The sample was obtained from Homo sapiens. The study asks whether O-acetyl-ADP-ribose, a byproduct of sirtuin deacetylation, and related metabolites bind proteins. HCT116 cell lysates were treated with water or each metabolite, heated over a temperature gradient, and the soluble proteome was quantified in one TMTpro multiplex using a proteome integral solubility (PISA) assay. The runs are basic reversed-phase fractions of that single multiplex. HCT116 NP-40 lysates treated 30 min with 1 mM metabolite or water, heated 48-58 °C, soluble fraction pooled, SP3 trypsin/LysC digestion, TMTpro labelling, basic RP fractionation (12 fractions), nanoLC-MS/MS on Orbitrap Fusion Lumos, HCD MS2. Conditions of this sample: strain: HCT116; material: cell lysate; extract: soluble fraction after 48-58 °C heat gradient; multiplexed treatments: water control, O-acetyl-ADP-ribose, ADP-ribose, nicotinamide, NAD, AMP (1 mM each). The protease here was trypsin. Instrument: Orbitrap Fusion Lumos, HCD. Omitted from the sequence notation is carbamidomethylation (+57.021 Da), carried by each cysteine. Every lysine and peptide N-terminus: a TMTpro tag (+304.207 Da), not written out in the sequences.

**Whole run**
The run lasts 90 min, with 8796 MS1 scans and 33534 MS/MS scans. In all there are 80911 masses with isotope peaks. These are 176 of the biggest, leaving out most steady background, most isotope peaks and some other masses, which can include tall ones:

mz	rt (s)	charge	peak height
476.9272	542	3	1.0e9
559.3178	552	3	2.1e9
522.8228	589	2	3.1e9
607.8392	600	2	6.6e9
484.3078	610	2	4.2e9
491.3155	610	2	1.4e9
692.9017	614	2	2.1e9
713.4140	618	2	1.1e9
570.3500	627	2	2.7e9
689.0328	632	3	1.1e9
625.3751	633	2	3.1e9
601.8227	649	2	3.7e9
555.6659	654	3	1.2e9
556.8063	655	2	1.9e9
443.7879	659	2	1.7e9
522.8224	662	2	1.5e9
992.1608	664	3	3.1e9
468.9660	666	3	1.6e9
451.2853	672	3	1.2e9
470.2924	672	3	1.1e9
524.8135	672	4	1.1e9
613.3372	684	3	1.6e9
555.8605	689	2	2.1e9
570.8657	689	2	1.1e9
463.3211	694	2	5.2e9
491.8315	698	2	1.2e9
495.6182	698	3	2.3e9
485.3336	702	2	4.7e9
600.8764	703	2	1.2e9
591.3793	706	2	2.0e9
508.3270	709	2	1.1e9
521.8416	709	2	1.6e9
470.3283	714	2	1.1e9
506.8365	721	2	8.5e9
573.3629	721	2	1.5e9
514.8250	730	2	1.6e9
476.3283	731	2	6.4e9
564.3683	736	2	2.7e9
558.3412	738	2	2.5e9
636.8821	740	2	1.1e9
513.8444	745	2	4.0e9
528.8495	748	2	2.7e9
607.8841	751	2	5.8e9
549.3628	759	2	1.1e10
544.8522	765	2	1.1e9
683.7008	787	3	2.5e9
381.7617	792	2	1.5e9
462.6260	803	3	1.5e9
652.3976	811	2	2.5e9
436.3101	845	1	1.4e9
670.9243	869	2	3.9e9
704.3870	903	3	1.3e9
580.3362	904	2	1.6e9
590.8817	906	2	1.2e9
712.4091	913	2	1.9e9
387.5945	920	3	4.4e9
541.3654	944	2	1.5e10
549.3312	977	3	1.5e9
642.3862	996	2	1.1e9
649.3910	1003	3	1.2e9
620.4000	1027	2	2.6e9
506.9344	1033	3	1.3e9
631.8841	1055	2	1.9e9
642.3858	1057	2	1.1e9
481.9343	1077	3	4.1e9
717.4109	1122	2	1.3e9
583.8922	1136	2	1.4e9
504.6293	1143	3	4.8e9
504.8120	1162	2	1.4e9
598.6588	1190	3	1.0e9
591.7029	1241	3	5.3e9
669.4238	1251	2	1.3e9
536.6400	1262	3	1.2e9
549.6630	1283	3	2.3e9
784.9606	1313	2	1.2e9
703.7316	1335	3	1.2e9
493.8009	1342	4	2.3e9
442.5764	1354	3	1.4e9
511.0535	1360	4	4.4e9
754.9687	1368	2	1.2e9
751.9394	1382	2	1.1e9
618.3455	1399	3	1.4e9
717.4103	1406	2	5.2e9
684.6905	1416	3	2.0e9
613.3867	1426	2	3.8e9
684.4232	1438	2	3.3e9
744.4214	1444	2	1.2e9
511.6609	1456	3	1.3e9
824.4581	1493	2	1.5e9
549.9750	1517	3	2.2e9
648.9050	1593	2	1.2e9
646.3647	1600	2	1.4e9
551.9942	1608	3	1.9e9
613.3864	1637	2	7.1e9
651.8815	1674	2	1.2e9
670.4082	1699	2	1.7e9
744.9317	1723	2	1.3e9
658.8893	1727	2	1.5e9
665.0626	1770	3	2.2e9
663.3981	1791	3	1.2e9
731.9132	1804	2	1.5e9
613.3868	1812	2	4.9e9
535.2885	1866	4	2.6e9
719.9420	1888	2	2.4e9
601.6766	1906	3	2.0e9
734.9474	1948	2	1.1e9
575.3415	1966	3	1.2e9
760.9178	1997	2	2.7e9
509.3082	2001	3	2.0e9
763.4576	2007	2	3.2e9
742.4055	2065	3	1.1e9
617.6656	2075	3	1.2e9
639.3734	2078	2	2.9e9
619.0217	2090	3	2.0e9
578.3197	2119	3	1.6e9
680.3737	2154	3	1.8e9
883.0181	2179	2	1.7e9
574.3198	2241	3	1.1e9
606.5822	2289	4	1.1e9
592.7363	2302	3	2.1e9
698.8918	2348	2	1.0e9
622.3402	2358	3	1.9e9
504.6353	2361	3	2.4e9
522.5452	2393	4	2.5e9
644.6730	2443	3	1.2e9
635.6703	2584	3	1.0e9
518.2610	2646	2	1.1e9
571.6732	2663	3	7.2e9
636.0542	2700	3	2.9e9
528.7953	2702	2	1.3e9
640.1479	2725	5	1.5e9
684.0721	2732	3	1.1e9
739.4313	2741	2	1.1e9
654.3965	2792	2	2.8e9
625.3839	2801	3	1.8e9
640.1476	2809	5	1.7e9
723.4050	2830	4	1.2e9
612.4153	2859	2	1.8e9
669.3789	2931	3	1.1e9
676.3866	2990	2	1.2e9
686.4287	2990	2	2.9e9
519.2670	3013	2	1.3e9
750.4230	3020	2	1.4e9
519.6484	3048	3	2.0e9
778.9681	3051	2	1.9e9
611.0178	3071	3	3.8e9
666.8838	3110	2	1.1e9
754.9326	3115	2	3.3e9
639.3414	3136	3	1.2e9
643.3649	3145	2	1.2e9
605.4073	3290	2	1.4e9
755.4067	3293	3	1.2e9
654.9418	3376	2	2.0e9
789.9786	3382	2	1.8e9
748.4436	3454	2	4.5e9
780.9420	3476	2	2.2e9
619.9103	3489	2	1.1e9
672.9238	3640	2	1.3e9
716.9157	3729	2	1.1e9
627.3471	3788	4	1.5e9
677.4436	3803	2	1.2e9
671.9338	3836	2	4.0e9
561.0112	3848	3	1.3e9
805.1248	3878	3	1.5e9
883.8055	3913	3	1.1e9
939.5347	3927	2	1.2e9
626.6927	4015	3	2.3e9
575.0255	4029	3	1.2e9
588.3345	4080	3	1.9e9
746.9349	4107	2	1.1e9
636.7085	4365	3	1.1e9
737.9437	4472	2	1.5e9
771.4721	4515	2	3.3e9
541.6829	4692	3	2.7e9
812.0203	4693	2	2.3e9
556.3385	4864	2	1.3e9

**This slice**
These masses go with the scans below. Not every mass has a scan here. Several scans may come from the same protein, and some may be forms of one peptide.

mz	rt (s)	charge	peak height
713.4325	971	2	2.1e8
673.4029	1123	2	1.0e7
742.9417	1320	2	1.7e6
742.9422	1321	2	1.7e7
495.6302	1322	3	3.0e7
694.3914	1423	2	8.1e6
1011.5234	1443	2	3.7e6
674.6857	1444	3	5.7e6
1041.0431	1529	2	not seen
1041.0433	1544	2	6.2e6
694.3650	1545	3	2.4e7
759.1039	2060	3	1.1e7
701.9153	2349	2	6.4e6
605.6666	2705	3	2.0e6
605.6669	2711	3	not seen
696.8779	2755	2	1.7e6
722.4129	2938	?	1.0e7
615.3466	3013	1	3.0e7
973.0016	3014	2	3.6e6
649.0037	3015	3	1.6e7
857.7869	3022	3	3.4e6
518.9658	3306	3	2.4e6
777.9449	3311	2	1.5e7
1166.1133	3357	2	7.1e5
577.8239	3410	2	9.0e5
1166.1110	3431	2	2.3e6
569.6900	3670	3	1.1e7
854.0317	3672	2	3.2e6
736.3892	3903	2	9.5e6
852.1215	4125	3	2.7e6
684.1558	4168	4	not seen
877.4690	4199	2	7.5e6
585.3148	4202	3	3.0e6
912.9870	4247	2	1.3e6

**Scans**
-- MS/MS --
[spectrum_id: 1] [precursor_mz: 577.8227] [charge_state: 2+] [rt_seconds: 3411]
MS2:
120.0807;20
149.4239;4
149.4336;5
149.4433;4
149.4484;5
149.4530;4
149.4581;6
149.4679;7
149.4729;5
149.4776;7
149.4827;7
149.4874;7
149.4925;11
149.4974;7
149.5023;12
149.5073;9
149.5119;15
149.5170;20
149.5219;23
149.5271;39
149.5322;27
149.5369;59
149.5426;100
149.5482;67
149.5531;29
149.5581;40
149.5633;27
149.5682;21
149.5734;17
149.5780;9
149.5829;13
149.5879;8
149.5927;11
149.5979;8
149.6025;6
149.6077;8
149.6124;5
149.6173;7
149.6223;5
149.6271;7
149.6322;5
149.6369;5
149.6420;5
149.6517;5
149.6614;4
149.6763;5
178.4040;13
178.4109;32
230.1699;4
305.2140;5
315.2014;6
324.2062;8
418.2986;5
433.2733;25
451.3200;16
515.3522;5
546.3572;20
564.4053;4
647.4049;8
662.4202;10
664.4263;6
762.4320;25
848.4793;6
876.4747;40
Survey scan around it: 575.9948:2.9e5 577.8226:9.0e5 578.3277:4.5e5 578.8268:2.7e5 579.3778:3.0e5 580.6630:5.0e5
Explained peaks: no ion series assigned
First choice: no confident match

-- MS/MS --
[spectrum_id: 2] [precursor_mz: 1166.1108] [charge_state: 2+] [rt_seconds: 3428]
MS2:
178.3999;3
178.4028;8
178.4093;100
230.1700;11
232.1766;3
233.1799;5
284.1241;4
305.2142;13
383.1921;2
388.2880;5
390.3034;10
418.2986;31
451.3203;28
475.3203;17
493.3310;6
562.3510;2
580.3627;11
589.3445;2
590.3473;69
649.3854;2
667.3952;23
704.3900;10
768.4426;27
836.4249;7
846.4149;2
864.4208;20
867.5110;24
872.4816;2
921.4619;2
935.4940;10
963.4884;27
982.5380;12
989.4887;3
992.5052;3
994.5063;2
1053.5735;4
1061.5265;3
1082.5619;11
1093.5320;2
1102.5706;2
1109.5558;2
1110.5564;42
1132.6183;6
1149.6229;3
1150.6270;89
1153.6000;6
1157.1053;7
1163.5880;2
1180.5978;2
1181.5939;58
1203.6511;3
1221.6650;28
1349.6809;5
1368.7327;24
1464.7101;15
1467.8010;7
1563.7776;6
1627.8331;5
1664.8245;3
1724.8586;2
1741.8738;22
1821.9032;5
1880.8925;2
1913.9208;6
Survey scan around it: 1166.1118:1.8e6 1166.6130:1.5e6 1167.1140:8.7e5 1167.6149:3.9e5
Explained peaks: 451.3203 y1, 580.3627 y2, 667.3952 y3, 768.4426 y4, 867.5110 y5, 982.5380 y6, 1053.5735 y7, 1150.6270 y8, 1221.6650 y9, 1368.7327 y10, 1467.8010 y11, 1627.8331 y12, 1741.8738 y13, 1913.9208 y15, 418.2986 b1, 475.3203 b2, 590.3473 b3, 704.3900 b4, 864.4208 b5, 963.4884 b6, 1110.5564 b7, 1181.5939 b8, 1349.6809 b10, 1464.7101 b11, 1563.7776 b12, 1664.8245 b13, 1880.8925 b15, 649.3854 y3-H2O, 1132.6183 y8-H2O, 1203.6511 y9-H2O, 1724.8586 y13-NH3, 846.4149 b5-H2O, 1093.5320 b7-NH3, 1163.5880 b8-H2O, 390.3034 a1, 562.3510 a3, 836.4249 a5, 935.4940 a6, 1082.5619 a7, 1153.6000 a8, 1157.1053 parent-H2O(2+), 284.1241 internal-PAD, 383.1921 internal-PADV, 305.2142 whole tag
First choice: LGN[Deamidated]NCVFAPADVTSEK
Confidence: confident, 99%
Other possibilities: nothing close
Protein: 3-hydroxyacyl-CoA dehydrogenase type-2 (HSD17B10, Q99714)

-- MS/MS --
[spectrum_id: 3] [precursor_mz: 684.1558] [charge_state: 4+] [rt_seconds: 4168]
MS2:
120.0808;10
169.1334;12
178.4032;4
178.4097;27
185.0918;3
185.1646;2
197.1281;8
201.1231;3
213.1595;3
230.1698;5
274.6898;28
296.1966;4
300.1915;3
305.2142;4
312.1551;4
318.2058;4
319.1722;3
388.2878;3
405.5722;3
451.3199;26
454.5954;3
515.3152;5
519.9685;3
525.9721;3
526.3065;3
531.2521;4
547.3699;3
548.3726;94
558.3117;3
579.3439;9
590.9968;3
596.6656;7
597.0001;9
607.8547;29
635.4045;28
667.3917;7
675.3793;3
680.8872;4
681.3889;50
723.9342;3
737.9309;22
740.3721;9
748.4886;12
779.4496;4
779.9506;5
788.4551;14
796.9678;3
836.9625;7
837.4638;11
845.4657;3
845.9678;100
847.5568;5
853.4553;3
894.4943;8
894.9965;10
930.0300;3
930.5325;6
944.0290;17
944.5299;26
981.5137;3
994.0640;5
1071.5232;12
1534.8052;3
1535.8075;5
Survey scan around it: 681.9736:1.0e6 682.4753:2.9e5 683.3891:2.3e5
Explained peaks: 451.3199 y1, 548.3726 y2, 274.6898 y2(2+), 635.4045 y3, 318.2058 y3(2+), 748.4886 y4, 847.5568 y5, 515.3152 b3(2+), 579.3439 b4(2+), 607.8547 b5(2+), 681.3889 b6(2+), 737.9309 b7(2+), 788.4551 b8(2+), 845.9678 b9(2+), 894.4943 b10(2+), 944.0290 b11(2+), 779.4496 b8-H2O(2+), 836.9625 b9-H2O(2+), 169.1334 internal-PV-CO, 185.0918 internal-SP, 185.1646 internal-VL-CO, 197.1281 internal-PV, 201.1231 internal-LS, 213.1595 internal-VL, 296.1966 internal-PVV, 300.1915 internal-VLS, 312.1551 internal-DPV, 120.0808 imm(F), 305.2142 whole tag, 779.9506 b8-H2O(2+)+i, 837.4638 b9-H2O(2+)+i, 894.9965 b10(2+)+i, 944.5299 b11(2+)+i
First choice: KYEQGFITDPVVLSPK
Confidence: confident, 99%
Other possibilities: nothing close
Protein: Inosine-5'-monophosphate dehydrogenase 2 (IMPDH2, P12268)

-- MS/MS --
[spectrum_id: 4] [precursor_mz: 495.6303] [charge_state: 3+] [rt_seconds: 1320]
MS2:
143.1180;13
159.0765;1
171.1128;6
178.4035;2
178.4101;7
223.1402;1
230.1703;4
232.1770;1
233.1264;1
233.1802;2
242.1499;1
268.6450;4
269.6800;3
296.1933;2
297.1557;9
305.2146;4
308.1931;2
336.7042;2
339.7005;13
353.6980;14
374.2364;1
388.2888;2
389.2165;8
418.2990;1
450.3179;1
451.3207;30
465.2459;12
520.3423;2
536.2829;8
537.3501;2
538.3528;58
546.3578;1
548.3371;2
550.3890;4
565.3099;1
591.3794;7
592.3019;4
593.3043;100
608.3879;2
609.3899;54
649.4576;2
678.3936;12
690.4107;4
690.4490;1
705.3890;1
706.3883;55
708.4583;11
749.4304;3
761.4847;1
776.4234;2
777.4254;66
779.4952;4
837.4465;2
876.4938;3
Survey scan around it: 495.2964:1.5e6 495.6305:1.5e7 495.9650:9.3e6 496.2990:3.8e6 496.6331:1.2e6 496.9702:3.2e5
Explained peaks: 451.3207 y1, 538.3528 y2, 269.6800 y2(2+), 609.3899 y3, 708.4583 y4, 779.4952 y5, 465.2459 b1, 536.2829 b2, 593.3043 b3, 706.3883 b4, 777.4254 b5, 876.4938 b6, 520.3423 y2-H2O, 591.3794 y3-H2O, 296.1933 y3-H2O(2+), 690.4490 y4-H2O, 761.4847 y5-H2O, 565.3099 a3, 678.3936 a4, 749.4304 a5, 143.1180 internal-GI-CO, 159.0765 internal-AS, 171.1128 internal-GI, 242.1499 internal-AGI, 305.2146 whole tag
First choice: CAGIAVASK
Confidence: confident, 99%
Other possibilities: nothing close
Protein: 3-hydroxyacyl-CoA dehydrogenase type-2 (HSD17B10, Q99714)

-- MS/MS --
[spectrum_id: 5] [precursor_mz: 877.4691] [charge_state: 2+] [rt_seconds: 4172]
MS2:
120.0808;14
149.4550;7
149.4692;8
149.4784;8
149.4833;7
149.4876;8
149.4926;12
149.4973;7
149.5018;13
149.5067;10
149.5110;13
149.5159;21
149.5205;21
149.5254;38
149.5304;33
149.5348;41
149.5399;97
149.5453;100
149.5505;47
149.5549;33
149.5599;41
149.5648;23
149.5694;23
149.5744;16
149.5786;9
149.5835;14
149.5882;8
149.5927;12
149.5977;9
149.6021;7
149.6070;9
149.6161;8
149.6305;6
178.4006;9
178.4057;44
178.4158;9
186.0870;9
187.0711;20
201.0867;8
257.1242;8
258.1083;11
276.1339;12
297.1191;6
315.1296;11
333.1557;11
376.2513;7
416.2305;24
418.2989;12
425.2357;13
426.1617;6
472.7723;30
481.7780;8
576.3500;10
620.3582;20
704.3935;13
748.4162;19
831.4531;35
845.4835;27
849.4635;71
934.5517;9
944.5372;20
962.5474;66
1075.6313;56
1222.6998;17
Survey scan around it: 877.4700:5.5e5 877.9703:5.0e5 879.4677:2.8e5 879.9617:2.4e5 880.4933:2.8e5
Explained peaks: 418.2989 b1, 620.3582 b3, 748.4162 b4, 849.4635 b5, 962.5474 b6, 1075.6313 b7, 1222.6998 b8, 201.0867 y2-H2O, 258.1083 y3-H2O, 831.4531 b5-H2O, 944.5372 b6-H2O, 934.5517 a6, 186.0870 internal-GAG, 257.1242 internal-QGA, 315.1296 internal-GAGE, 333.1557 internal-FQG, 120.0808 imm(F)
First choice: LSDQTILFQGAGEA
Confidence: confident, 99%
Other possibilities: nothing close
Protein: NADP-dependent malic enzyme (ME1, P48163)

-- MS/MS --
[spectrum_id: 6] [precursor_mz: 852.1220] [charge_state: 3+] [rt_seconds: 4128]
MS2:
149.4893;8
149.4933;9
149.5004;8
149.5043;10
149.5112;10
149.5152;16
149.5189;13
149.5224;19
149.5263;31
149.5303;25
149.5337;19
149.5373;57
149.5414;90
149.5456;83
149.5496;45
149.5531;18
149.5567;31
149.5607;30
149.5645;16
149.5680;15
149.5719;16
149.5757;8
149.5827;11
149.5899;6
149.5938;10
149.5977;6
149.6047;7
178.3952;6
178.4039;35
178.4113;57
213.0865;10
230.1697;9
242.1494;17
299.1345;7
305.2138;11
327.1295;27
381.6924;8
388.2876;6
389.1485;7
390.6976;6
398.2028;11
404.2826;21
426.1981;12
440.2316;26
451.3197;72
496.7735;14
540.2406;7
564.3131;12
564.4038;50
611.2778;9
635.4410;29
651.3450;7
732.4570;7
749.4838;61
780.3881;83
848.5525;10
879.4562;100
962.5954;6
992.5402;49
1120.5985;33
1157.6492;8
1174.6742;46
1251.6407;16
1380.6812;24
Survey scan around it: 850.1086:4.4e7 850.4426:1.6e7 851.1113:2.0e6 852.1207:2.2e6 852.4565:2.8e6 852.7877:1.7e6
Explained peaks: 451.3197 y1, 564.4038 y2, 635.4410 y3, 749.4838 y4, 848.5525 y5, 962.5954 y6, 1174.6742 y8, 404.2826 b1, 564.3131 b2, 651.3450 b3, 780.3881 b4, 879.4562 b5, 992.5402 b6, 1120.5985 b7, 1251.6407 b8, 1380.6812 b9, 732.4570 y4-NH3, 1157.6492 y8-NH3, 213.0865 internal-PD, 242.1494 internal-LQ, 327.1295 internal-PDN, 389.1485 internal-QME, 426.1981 internal-PDNV, 540.2406 internal-PDNVN, 611.2778 internal-PDNVNA, 305.2138 whole tag
First choice: VCSEVLQMEPDNVNALK
Confidence: confident, 99%
Other possibilities: nothing close
Protein: DnaJ homolog subfamily C member 3 (DNAJC3, Q13217)

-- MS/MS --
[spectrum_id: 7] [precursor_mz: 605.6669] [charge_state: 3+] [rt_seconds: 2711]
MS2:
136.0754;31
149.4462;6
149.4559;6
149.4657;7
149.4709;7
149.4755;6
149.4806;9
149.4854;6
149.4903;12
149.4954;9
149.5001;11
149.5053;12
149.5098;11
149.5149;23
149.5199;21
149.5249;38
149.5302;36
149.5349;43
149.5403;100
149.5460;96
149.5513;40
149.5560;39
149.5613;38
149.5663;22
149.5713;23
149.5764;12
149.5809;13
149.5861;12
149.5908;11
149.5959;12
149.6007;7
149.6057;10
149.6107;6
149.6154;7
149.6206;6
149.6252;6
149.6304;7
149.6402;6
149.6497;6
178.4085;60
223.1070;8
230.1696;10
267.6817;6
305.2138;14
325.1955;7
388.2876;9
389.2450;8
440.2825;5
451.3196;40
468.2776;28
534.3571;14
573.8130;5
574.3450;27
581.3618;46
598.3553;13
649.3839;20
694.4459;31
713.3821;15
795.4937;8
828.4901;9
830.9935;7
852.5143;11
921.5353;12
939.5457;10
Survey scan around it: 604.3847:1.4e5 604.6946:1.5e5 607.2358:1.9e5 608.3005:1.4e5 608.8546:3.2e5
Explained peaks: 451.3196 y1, 598.3553 y2, 713.3821 y3, 468.2776 b1, 581.3618 b2, 694.4459 b3, 795.4937 b4, 852.5143 b5, 939.5457 b6, 534.3571 y2-CH4SO, 649.3839 y3-CH4SO, 921.5353 b6-H2O, 440.2825 a1, 136.0754 imm(Y), 305.2138 whole tag
First choice: YLLTGSYDM[Oxidation]K
Confidence: confident, 99%
Other possibilities: nothing close
Protein: WD repeat-containing protein 47 (WDR47, O94967)

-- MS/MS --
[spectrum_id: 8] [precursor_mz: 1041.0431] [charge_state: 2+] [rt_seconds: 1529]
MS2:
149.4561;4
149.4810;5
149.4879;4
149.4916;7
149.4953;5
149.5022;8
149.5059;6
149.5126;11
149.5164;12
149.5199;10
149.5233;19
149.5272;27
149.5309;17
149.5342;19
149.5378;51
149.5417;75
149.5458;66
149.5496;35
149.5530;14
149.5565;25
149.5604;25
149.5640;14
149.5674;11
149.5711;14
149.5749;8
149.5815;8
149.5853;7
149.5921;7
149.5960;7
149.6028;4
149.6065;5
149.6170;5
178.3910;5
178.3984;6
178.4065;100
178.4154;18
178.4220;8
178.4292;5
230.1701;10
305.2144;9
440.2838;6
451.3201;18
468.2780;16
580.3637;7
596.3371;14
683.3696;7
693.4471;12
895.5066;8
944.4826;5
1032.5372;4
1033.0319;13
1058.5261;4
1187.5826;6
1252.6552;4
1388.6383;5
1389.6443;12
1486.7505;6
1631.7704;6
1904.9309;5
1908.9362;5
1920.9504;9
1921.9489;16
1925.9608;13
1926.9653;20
Explained peaks: 451.3201 y1, 580.3637 y2, 693.4471 y3, 895.5066 y5, 468.2780 b1, 596.3371 b2, 683.3696 b3, 944.4826 b5, 1058.5261 b6, 1388.6383 b9, 440.2838 a1, 1032.5372 parent-NH3(2+), 305.2144 whole tag
First choice: YQSFNNQSDLEK
Confidence: probable, 90%
Other possibilities: nothing close
Protein: DNA primase small subunit (PRIM1, P49642)

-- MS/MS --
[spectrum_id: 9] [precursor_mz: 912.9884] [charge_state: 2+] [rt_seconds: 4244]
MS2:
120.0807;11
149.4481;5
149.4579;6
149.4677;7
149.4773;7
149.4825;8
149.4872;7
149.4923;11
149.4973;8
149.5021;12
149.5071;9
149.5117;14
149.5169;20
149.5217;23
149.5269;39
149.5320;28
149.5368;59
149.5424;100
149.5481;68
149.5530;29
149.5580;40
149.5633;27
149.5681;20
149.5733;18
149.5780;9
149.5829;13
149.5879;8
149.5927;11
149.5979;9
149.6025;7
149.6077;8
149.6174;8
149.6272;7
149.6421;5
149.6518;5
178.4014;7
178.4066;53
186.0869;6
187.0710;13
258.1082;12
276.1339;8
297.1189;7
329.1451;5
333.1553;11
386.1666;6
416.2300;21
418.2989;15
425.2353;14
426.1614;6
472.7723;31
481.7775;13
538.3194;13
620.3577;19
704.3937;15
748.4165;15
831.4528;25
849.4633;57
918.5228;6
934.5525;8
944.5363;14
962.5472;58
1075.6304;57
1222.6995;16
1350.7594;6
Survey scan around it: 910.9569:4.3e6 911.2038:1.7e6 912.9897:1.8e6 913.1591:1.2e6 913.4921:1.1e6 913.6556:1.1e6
Relative to scan 5, the neutral mass is about 71.04 Da heavier. Shared peaks include scan 5's b1, b3, b4, b5, b6, b7 and b8.
Explained peaks: 418.2989 b1, 620.3577 b3, 748.4165 b4, 849.4633 b5, 962.5472 b6, 1075.6304 b7, 1222.6995 b8, 1350.7594 b9, 329.1451 y4-H2O, 831.4528 b5-H2O, 944.5363 b6-H2O, 934.5525 a6, 186.0869 internal-GAG, 258.1082 internal-AGE, 333.1553 internal-FQG, 120.0807 imm(F)
First choice: LSDQTILFQGAGEAA
Confidence: confident, 99%
Other possibilities: nothing close
Protein: NADP-dependent malic enzyme (ME1, P48163)

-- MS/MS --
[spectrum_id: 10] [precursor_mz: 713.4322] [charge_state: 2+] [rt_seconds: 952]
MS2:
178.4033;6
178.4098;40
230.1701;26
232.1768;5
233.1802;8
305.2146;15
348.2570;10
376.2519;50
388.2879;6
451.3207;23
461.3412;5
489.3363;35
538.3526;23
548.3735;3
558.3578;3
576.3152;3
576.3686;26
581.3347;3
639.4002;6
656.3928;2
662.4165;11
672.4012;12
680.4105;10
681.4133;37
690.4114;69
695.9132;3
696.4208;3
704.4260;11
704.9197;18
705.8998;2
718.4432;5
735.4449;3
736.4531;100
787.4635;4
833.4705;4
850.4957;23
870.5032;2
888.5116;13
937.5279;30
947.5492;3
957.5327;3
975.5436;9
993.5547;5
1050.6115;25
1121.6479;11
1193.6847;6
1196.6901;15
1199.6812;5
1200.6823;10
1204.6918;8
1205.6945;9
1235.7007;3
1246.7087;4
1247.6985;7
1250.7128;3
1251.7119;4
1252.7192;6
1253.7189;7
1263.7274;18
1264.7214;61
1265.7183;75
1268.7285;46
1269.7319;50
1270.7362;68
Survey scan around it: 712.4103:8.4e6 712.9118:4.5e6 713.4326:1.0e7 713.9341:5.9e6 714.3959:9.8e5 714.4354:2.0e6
Explained peaks: 451.3207 y1, 538.3526 y2, 639.4002 y3, 736.4531 y4, 850.4957 y5, 937.5279 y6, 1050.6115 y7, 376.2519 b1, 489.3363 b2, 576.3686 b3, 690.4114 b4, 787.4635 b5, 888.5116 b6, 975.5436 b7, 718.4432 y4-H2O, 833.4705 y5-NH3, 558.3578 b3-H2O, 672.4012 b4-H2O, 870.5032 b6-H2O, 957.5327 b7-H2O, 348.2570 a1, 461.3412 a2, 548.3735 a3, 662.4165 a4, 947.5492 a7, 704.4260 parent-H2O(2+), 704.9197 parent-NH3(2+), 305.2146 whole tag
First choice: ALSNPTSK
Confidence: confident, 99%
Other possibilities: nothing close
Protein: NADP-dependent malic enzyme (ME1, P48163) (or a close relative)

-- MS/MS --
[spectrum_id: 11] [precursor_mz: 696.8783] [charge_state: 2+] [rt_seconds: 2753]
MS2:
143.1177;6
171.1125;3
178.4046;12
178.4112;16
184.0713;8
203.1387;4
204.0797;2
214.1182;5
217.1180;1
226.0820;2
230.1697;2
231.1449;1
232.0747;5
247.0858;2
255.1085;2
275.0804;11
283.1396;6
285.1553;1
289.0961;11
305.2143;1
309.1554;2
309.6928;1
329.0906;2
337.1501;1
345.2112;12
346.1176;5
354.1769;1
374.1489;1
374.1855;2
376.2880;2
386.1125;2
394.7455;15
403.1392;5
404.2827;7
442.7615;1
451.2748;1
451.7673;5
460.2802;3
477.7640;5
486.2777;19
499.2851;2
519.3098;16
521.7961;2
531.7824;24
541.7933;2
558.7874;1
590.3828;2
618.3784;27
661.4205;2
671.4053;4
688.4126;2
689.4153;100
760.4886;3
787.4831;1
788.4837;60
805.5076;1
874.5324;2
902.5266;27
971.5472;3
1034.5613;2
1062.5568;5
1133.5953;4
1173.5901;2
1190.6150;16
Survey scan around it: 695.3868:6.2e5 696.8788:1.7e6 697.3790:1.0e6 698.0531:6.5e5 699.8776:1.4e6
Explained peaks: 203.1387 y2, 404.2827 b1, 519.3098 b2, 618.3784 b3, 689.4153 b4, 788.4837 b5, 902.5266 b6, 1062.5568 b7, 1133.5953 b8, 1190.6150 b9, 671.4053 b4-H2O, 1173.5901 b9-NH3, 376.2880 a1, 590.3828 a3, 661.4205 a4, 760.4886 a5, 874.5324 a6, 1034.5613 a7, 143.1177 internal-VA-CO, 171.1125 internal-VA, 204.0797 internal-CA-CO, 214.1182 internal-VN, 232.0747 internal-CA, 247.0858 internal-NC-CO, 275.0804 internal-NC, 285.1553 internal-AVN, 289.0961 internal-CAG, 346.1176 internal-NCA, 374.1489 internal-VNC, 403.1392 internal-NCAG, 305.2143 whole tag
First choice: VDVAVNCAGIA
Confidence: confident, 99%
Other possibilities: nothing close
Protein: 3-hydroxyacyl-CoA dehydrogenase type-2 (HSD17B10, Q99714)

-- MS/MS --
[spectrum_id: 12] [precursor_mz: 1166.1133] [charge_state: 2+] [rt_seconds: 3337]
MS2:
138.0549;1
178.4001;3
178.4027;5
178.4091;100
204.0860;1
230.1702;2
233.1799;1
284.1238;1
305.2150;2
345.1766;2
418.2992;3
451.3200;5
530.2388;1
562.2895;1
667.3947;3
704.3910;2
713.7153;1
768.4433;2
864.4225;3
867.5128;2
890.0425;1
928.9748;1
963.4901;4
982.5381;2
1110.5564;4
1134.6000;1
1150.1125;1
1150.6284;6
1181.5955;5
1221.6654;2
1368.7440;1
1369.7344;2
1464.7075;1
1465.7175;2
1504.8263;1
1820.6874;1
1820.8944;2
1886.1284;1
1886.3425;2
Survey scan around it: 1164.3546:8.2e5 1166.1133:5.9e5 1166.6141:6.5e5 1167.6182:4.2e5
Same precursor as scan 2, but 2 min earlier. A modification may sit on another residue here, which would move the fragments between the two sites. Recurring here: scan 2's y1, y3, y4, y5, y6, y8, y9 and y10.
Explained peaks: 451.3200 y1, 667.3947 y3, 768.4433 y4, 867.5128 y5, 982.5381 y6, 1150.6284 y8, 1221.6654 y9, 1368.7440 y10, 418.2992 b1, 704.3910 b4, 864.4225 b5, 963.4901 b6, 1110.5564 b7, 1181.5955 b8, 1464.7075 b11, 284.1238 internal-PAD, 305.2150 whole tag, 1465.7175 b11+i
First choice: LGNN[Deamidated]CVFAPADVTSEK
Confidence: possible, 55%
Other possibilities: LGN[Deamidated]NCVFAPADVTSEK [possible, 40%]
The peaks do not settle the modification site.
Protein: 3-hydroxyacyl-CoA dehydrogenase type-2 (HSD17B10, Q99714)

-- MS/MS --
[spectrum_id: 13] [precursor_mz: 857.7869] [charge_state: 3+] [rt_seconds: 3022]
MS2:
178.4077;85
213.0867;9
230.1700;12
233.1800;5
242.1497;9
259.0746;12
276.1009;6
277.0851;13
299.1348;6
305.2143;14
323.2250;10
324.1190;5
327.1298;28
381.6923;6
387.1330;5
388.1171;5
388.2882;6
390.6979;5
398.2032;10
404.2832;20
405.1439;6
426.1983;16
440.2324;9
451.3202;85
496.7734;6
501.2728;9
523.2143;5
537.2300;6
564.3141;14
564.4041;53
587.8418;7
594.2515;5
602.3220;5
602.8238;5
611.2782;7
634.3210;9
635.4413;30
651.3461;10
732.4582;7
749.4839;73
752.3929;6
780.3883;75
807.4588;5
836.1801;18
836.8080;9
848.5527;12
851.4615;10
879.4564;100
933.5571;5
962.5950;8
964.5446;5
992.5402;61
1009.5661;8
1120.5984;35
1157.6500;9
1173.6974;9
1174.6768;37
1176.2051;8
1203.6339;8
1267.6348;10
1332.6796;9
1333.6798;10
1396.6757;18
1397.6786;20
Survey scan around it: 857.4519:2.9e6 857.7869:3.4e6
Explained peaks: 451.3202 y1, 564.4041 y2, 635.4413 y3, 749.4839 y4, 848.5527 y5, 962.5950 y6, 1174.6768 y8, 587.8418 y8(2+), 404.2832 b1, 564.3141 b2, 651.3461 b3, 780.3883 b4, 879.4564 b5, 992.5402 b6, 1120.5984 b7, 1267.6348 b8, 1396.6757 b9, 732.4582 y4-NH3, 1157.6500 y8-NH3, 1203.6339 b8-CH4SO, 1332.6796 b9-CH4SO, 752.3929 a4, 851.4615 a5, 964.5446 a6, 213.0867 internal-PD, 242.1497 internal-LQ, 259.0746 internal-M[Oxidation]E-H2O, 276.1009 internal-QM[Oxidation], 277.0851 internal-M[Oxidation]E, 327.1298 internal-PDN, 387.1330 internal-QM[Oxidation]E-H2O, 405.1439 internal-QM[Oxidation]E, 426.1983 internal-PDNV, 611.2782 internal-PDNVNA, 305.2143 whole tag, 1333.6798 b9-CH4SO+i, 1397.6786 b9+i
First choice: VCSEVLQM[Oxidation]EPDNVNALK at M+1
Confidence: confident, 99%
Other possibilities: nothing close
Protein: DnaJ homolog subfamily C member 3 (DNAJC3, Q13217)

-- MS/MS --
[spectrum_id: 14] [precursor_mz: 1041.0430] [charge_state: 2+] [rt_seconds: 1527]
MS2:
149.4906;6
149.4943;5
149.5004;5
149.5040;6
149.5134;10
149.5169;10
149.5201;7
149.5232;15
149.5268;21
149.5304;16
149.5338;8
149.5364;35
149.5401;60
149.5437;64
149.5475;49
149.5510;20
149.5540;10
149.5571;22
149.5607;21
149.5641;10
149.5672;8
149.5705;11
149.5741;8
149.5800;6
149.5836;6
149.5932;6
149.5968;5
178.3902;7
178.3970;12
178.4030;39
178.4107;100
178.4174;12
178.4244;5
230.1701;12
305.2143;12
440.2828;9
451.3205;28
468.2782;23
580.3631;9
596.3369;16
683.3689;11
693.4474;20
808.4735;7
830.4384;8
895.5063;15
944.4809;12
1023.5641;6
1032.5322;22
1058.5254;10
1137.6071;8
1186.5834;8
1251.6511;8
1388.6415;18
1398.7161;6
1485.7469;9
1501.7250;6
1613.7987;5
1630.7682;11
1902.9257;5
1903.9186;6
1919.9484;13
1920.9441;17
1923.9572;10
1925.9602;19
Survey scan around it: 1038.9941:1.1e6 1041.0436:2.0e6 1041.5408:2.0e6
The same precursor as scan 8 and at about the same time. The peaks in common include scan 8's b3, b5, b6, b9, y1, y2, y3 and y5.
Explained peaks: 451.3205 y1, 580.3631 y2, 693.4474 y3, 808.4735 y4, 895.5063 y5, 1023.5641 y6, 1137.6071 y7, 1251.6511 y8, 1398.7161 y9, 1485.7469 y10, 1613.7987 y11, 468.2782 b1, 596.3369 b2, 683.3689 b3, 830.4384 b4, 944.4809 b5, 1058.5254 b6, 1186.5834 b7, 1388.6415 b9, 1501.7250 b10, 1630.7682 b11, 440.2828 a1, 1032.5322 parent-NH3(2+), 305.2143 whole tag
First choice: YQSFNNQSDLEK
Confidence: confident, 99%
Other possibilities: nothing close
Protein: DNA primase small subunit (PRIM1, P49642)

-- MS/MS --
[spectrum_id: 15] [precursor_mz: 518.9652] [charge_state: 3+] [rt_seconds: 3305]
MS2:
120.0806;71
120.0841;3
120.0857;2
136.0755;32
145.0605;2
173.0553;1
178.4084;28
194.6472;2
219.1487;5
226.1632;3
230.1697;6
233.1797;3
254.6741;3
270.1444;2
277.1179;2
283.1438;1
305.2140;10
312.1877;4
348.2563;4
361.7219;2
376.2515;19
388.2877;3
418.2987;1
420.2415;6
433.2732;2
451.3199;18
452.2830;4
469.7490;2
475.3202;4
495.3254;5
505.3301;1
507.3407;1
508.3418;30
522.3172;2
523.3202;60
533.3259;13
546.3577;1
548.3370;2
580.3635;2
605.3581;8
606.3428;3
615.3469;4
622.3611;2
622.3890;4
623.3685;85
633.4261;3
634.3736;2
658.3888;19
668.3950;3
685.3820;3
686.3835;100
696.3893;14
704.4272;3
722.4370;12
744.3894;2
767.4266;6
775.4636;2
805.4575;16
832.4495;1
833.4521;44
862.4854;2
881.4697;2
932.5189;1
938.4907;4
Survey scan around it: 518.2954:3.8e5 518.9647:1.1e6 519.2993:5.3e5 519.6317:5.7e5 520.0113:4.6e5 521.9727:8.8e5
Explained peaks: 451.3199 y1, 226.1632 y1(2+), 508.3418 y2, 254.6741 y2(2+), 623.3685 y3, 312.1877 y3(2+), 722.4370 y4, 361.7219 y4(2+), 376.2515 b1, 523.3202 b2, 686.3835 b3, 833.4521 b4, 932.5189 b5, 605.3581 y3-H2O, 606.3428 y3-NH3, 704.4272 y4-H2O, 348.2563 a1, 495.3254 a2, 658.3888 a3, 805.4575 a4, 145.0605 internal-N[Deamidated]G-CO, 173.0553 internal-N[Deamidated]G, 120.0806 imm(F), 136.0755 imm(Y), 305.2140 whole tag
First choice: AFYFVN[Deamidated]GK
Confidence: confident, 99%
Other possibilities: nothing close
Protein: LIM domain-containing protein 1 (LIMD1, Q9UGP4)

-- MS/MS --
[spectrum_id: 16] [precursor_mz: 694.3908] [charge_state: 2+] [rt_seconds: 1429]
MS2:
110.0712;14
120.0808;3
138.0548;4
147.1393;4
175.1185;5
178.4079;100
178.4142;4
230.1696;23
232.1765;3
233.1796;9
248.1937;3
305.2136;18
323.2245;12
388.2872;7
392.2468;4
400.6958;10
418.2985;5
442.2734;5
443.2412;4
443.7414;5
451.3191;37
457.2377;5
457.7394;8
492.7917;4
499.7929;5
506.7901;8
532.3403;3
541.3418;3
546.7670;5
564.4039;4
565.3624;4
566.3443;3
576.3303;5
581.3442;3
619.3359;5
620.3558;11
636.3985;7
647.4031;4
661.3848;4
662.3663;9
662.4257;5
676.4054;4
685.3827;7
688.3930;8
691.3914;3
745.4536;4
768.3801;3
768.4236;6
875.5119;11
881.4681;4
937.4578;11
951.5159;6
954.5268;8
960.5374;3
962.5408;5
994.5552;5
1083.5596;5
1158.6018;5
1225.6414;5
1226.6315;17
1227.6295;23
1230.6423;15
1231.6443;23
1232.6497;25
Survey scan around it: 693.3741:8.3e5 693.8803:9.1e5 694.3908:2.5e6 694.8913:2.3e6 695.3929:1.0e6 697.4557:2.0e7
Explained peaks: 451.3191 y1, 566.3443 y2, 768.4236 y4, 392.2468 b1, 620.3558 b3, 691.3914 b4, 937.4578 b6, 685.3827 parent-H2O(2+), 305.2136 whole tag
First choice: SLDAMDK
Confidence: possible, 60%
Other possibilities: nothing close
Protein: Inosine-5'-monophosphate dehydrogenase 2 (IMPDH2, P12268), if the peptide is right

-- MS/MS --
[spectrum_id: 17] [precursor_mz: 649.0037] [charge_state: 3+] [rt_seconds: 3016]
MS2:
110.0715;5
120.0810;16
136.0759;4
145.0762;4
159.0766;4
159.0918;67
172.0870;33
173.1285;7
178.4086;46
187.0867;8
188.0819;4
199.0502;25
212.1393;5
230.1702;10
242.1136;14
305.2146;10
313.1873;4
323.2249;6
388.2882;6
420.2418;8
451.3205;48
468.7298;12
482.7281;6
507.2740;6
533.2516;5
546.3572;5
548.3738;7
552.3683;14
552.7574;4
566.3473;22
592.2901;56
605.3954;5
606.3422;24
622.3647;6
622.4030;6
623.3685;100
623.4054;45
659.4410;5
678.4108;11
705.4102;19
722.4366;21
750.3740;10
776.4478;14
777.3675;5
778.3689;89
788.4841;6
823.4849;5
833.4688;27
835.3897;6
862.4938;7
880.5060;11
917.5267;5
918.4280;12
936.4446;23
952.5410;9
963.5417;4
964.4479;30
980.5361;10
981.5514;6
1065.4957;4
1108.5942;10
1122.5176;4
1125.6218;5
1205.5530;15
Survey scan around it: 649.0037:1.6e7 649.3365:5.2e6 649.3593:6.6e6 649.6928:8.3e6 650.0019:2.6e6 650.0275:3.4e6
Explained peaks: 451.3205 y1, 566.3473 y2, 623.3685 y3, 722.4366 y4, 823.4849 y5, 880.5060 y6, 981.5514 y7, 420.2418 b1, 592.2901 b3, 778.3689 b4, 964.4479 b5, 1065.4957 b6, 1122.5176 b7, 606.3422 y3-NH3, 705.4102 y4-NH3, 862.4938 y6-H2O, 963.5417 y7-H2O, 1205.5530 b8-H2O, 750.3740 a4, 159.0766 internal-TG, 159.0918 imm(W), 305.2146 whole tag
First choice: DGDWWTGTVGDK
Confidence: confident, 99%
Other possibilities: nothing close
Protein: Intersectin-1 (ITSN1, Q15811)

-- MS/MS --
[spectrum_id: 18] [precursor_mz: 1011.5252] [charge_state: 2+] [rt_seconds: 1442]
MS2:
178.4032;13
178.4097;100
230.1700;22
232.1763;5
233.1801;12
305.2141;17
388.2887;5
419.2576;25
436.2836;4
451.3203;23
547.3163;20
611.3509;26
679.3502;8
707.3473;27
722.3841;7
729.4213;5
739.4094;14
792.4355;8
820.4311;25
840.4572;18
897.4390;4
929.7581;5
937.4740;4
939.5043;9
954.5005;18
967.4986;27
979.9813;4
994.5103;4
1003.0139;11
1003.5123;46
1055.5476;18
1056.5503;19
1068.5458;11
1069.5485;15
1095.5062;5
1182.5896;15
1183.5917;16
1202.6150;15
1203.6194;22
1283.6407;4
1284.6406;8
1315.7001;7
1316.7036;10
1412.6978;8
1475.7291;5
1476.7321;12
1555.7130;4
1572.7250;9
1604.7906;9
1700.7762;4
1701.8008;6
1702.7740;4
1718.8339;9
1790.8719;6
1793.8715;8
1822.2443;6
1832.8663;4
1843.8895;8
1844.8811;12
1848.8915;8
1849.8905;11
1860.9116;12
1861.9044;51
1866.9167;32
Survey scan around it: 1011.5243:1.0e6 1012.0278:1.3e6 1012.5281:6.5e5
Explained peaks: 451.3203 y1, 611.3509 y2, 739.4094 y3, 840.4572 y4, 954.5005 y5, 1055.5476 y6, 1202.6150 y7, 1315.7001 y8, 1475.7291 y9, 419.2576 b1, 547.3163 b2, 707.3473 b3, 820.4311 b4, 967.4986 b5, 1068.5458 b6, 1182.5896 b7, 1283.6407 b8, 722.3841 y3-NH3, 937.4740 y5-NH3, 679.3502 a3, 792.4355 a4, 939.5043 a5, 1003.0139 parent-NH3(2+), 305.2141 whole tag, 1056.5503 y6+i, 1183.5917 b7+i, 1203.6194 y7+i, 1316.7036 y8+i
First choice: NQCLFTNTQCK
Confidence: confident, 99%
Other possibilities: nothing close
Protein: Zinc finger protein 346 (ZNF346, Q9UL40)

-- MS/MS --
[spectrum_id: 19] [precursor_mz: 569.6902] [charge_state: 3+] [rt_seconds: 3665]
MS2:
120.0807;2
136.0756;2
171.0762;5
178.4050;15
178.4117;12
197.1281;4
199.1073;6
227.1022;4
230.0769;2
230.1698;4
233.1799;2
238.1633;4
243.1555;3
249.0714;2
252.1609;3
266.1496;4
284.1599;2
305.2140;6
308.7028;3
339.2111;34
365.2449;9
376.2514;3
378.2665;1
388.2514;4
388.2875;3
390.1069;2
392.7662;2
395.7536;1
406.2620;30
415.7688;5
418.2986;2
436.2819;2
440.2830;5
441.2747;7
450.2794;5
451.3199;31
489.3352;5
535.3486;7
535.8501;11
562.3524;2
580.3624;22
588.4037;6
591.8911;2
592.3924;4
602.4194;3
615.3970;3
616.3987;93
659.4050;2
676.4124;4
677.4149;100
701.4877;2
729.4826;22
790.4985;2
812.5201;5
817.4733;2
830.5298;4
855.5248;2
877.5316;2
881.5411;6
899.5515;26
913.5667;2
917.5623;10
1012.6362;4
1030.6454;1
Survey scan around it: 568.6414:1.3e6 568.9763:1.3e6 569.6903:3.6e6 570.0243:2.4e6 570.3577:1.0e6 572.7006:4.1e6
Explained peaks: 451.3199 y1, 580.3624 y2, 677.4149 y3, 339.2111 y3(2+), 790.4985 y4, 395.7536 y4(2+), 877.5316 y5, 406.2620 b1, 616.3987 b3, 729.4826 b4, 830.5298 b5, 917.5623 b6, 1030.6454 b7, 562.3524 y2-H2O, 659.4050 y3-H2O, 812.5201 b5-H2O, 899.5515 b6-H2O, 1012.6362 b7-H2O, 378.2665 a1, 588.4037 a3, 701.4877 a4, 199.1073 internal-PE-CO, 227.1022 internal-PE, 305.2140 whole tag
First choice: TPLLTSLPEK
Confidence: confident, 99%
Other possibilities: nothing close
Protein: 3-hydroxyacyl-CoA dehydrogenase type-2 (HSD17B10, Q99714)

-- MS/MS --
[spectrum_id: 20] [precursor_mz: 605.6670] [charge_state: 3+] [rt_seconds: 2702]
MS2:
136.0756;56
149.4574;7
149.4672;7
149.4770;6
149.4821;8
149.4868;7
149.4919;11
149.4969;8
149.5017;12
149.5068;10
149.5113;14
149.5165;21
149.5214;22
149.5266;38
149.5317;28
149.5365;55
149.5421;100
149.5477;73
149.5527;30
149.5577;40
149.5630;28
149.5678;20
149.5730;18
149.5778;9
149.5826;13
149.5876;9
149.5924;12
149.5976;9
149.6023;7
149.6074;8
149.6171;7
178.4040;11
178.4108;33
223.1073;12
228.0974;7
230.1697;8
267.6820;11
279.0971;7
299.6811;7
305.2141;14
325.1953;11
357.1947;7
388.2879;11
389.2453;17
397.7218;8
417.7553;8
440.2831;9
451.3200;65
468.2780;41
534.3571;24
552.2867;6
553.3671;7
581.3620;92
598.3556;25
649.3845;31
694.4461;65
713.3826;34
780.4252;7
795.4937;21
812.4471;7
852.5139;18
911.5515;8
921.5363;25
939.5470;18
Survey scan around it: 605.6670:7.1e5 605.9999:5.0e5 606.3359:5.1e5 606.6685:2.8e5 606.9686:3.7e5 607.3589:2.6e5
The same precursor as scan 7 and at about the same time. The peaks in common include scan 7's b2, b3, b4, b5, b6, y1, y2 and y3.
Explained peaks: 451.3200 y1, 598.3556 y2, 299.6811 y2(2+), 713.3826 y3, 357.1947 y3(2+), 468.2780 b1, 581.3620 b2, 694.4461 b3, 795.4937 b4, 852.5139 b5, 939.5470 b6, 534.3571 y2-CH4SO, 267.6820 y2-CH4SO(2+), 649.3845 y3-CH4SO, 325.1953 y3-CH4SO(2+), 812.4471 y4-CH4SO, 921.5363 b6-H2O, 440.2831 a1, 553.3671 a2, 911.5515 a6, 136.0756 imm(Y), 305.2141 whole tag
First choice: YLLTGSYDM[Oxidation]K
Confidence: confident, 99%
Other possibilities: nothing close
Protein: WD repeat-containing protein 47 (WDR47, O94967)

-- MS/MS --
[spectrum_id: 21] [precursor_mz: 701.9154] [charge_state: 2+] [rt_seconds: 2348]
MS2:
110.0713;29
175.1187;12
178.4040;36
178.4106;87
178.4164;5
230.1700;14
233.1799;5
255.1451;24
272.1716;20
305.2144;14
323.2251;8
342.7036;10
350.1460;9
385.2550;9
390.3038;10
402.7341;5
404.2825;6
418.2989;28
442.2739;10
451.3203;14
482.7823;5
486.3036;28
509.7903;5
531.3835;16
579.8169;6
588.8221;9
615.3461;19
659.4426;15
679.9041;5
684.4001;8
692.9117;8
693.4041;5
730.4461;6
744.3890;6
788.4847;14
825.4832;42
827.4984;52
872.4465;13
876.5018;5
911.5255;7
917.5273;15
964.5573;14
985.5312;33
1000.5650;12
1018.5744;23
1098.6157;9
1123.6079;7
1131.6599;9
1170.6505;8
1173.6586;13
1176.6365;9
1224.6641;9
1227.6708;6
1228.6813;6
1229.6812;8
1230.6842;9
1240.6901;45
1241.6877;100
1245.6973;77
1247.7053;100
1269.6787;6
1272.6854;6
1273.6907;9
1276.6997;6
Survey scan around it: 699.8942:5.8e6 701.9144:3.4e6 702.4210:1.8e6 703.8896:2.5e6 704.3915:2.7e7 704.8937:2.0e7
Explained peaks: 175.1187 y1, 272.1716 y2, 385.2550 y3, 486.3036 y4, 615.3461 y5, 744.3890 y6, 872.4465 y7, 985.5312 y8, 418.2989 b1, 531.3835 b2, 659.4426 b3, 788.4847 b4, 917.5273 b5, 1018.5744 b6, 1131.6599 b7, 255.1451 y2-NH3, 1000.5650 b6-H2O, 390.3038 a1, 692.9117 parent-H2O(2+), 693.4041 parent-NH3(2+), 305.2144 whole tag
First choice: LLQEETLPR
Confidence: confident, 99%
Other possibilities: nothing close
Protein: LIM domain-containing protein 1 (LIMD1, Q9UGP4)

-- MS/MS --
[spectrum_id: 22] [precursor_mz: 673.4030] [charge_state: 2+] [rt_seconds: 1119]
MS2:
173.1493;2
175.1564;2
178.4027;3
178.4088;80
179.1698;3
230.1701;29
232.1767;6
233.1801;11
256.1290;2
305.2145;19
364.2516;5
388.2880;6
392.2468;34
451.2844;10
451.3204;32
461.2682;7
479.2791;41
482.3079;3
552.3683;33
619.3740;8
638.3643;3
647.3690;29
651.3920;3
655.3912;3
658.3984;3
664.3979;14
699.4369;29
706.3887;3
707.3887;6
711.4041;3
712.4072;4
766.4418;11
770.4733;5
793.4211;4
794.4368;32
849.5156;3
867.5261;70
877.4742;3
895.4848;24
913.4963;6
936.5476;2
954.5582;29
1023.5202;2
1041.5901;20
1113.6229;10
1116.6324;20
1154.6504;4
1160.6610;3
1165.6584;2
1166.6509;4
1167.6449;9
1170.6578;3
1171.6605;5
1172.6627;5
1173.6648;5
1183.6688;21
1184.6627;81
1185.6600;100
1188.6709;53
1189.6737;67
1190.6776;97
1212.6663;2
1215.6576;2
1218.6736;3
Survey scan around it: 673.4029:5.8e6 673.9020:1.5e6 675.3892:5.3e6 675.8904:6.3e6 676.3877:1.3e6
Explained peaks: 451.3204 y1, 552.3683 y2, 699.4369 y3, 770.4733 y4, 867.5261 y5, 954.5582 y6, 392.2468 b1, 479.2791 b2, 647.3690 b4, 794.4368 b5, 895.4848 b6, 849.5156 y5-H2O, 936.5476 y6-H2O, 461.2682 b2-H2O, 877.4742 b6-H2O, 364.2516 a1, 451.2844 a2, 619.3740 a4, 766.4418 a5, 664.3979 parent-H2O(2+), 256.1290 internal-SPA, 305.2145 whole tag
First choice: SSPAFTK
Confidence: confident, 99%
Other possibilities: nothing close
Protein: Ubiquitin thioesterase OTU1 (YOD1, Q5VVQ6)

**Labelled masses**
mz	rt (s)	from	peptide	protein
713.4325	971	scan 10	ALSNPTSK	ME1 (or a close relative)
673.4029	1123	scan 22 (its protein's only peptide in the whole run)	SSPAFTK	YOD1 (rests on one peptide)
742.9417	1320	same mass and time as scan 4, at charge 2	CAGIAVASK	HSD17B10
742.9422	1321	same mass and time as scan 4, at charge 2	CAGIAVASK	HSD17B10
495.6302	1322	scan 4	CAGIAVASK	HSD17B10
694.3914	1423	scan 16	SLDAMDK (uncertain)	IMPDH2, if the peptide is right
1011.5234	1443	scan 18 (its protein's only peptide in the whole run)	NQCLFTNTQCK	ZNF346 (rests on one peptide)
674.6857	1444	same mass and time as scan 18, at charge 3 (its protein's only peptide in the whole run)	NQCLFTNTQCK	ZNF346 (rests on one peptide)
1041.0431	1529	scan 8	YQSFNNQSDLEK	PRIM1
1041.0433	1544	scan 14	YQSFNNQSDLEK	PRIM1
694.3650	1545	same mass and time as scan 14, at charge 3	YQSFNNQSDLEK	PRIM1
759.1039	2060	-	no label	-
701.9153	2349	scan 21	LLQEETLPR	LIMD1
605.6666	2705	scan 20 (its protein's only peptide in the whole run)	YLLTGSYDM[Oxidation]K	WDR47 (rests on one peptide)
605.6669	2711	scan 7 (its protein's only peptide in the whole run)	YLLTGSYDM[Oxidation]K	WDR47 (rests on one peptide)
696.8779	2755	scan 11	VDVAVNCAGIA	HSD17B10
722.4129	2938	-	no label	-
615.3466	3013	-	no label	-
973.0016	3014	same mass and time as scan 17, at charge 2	DGDWWTGTVGDK	ITSN1
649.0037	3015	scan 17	DGDWWTGTVGDK	ITSN1
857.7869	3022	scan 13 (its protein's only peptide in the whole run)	VCSEVLQM[Oxidation]EPDNVNALK at M+1	DNAJC3 (rests on one peptide)
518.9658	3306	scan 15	AFYFVN[Deamidated]GK	LIMD1
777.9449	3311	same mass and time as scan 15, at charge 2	AFYFVN[Deamidated]GK	LIMD1
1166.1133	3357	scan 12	LGNN[Deamidated]CVFAPADVTSEK (site uncertain)	HSD17B10
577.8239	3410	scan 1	no label	-
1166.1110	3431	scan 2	LGN[Deamidated]NCVFAPADVTSEK	HSD17B10
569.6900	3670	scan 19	TPLLTSLPEK	HSD17B10
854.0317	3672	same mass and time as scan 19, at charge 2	TPLLTSLPEK	HSD17B10
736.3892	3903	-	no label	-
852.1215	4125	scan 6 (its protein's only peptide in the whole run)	VCSEVLQMEPDNVNALK	DNAJC3 (rests on one peptide)
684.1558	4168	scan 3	KYEQGFITDPVVLSPK	IMPDH2
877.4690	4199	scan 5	LSDQTILFQGAGEA	ME1
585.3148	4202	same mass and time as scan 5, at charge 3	LSDQTILFQGAGEA	ME1
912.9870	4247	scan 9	LSDQTILFQGAGEAA	ME1

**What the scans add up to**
- Scans 2, 4, 11, 12 and 19: 4 peptides of 3-hydroxyacyl-CoA dehydrogenase type-2 (HSD17B10, Q99714). These scans cover residues 54-69, 85-99 and 203-212 of its 261 residues.
- Scans 5, 9 and 10: 3 peptides of NADP-dependent malic enzyme (ME1, P48163). These scans cover residues 292-306 and 405-412 of its 572 residues. 1 of the peptides could also come from a close relative.
- Scans 15 and 21: 2 peptides of LIM domain-containing protein 1 (LIMD1, Q9UGP4). These scans cover residues 64-72 and 511-518 of its 676 residues.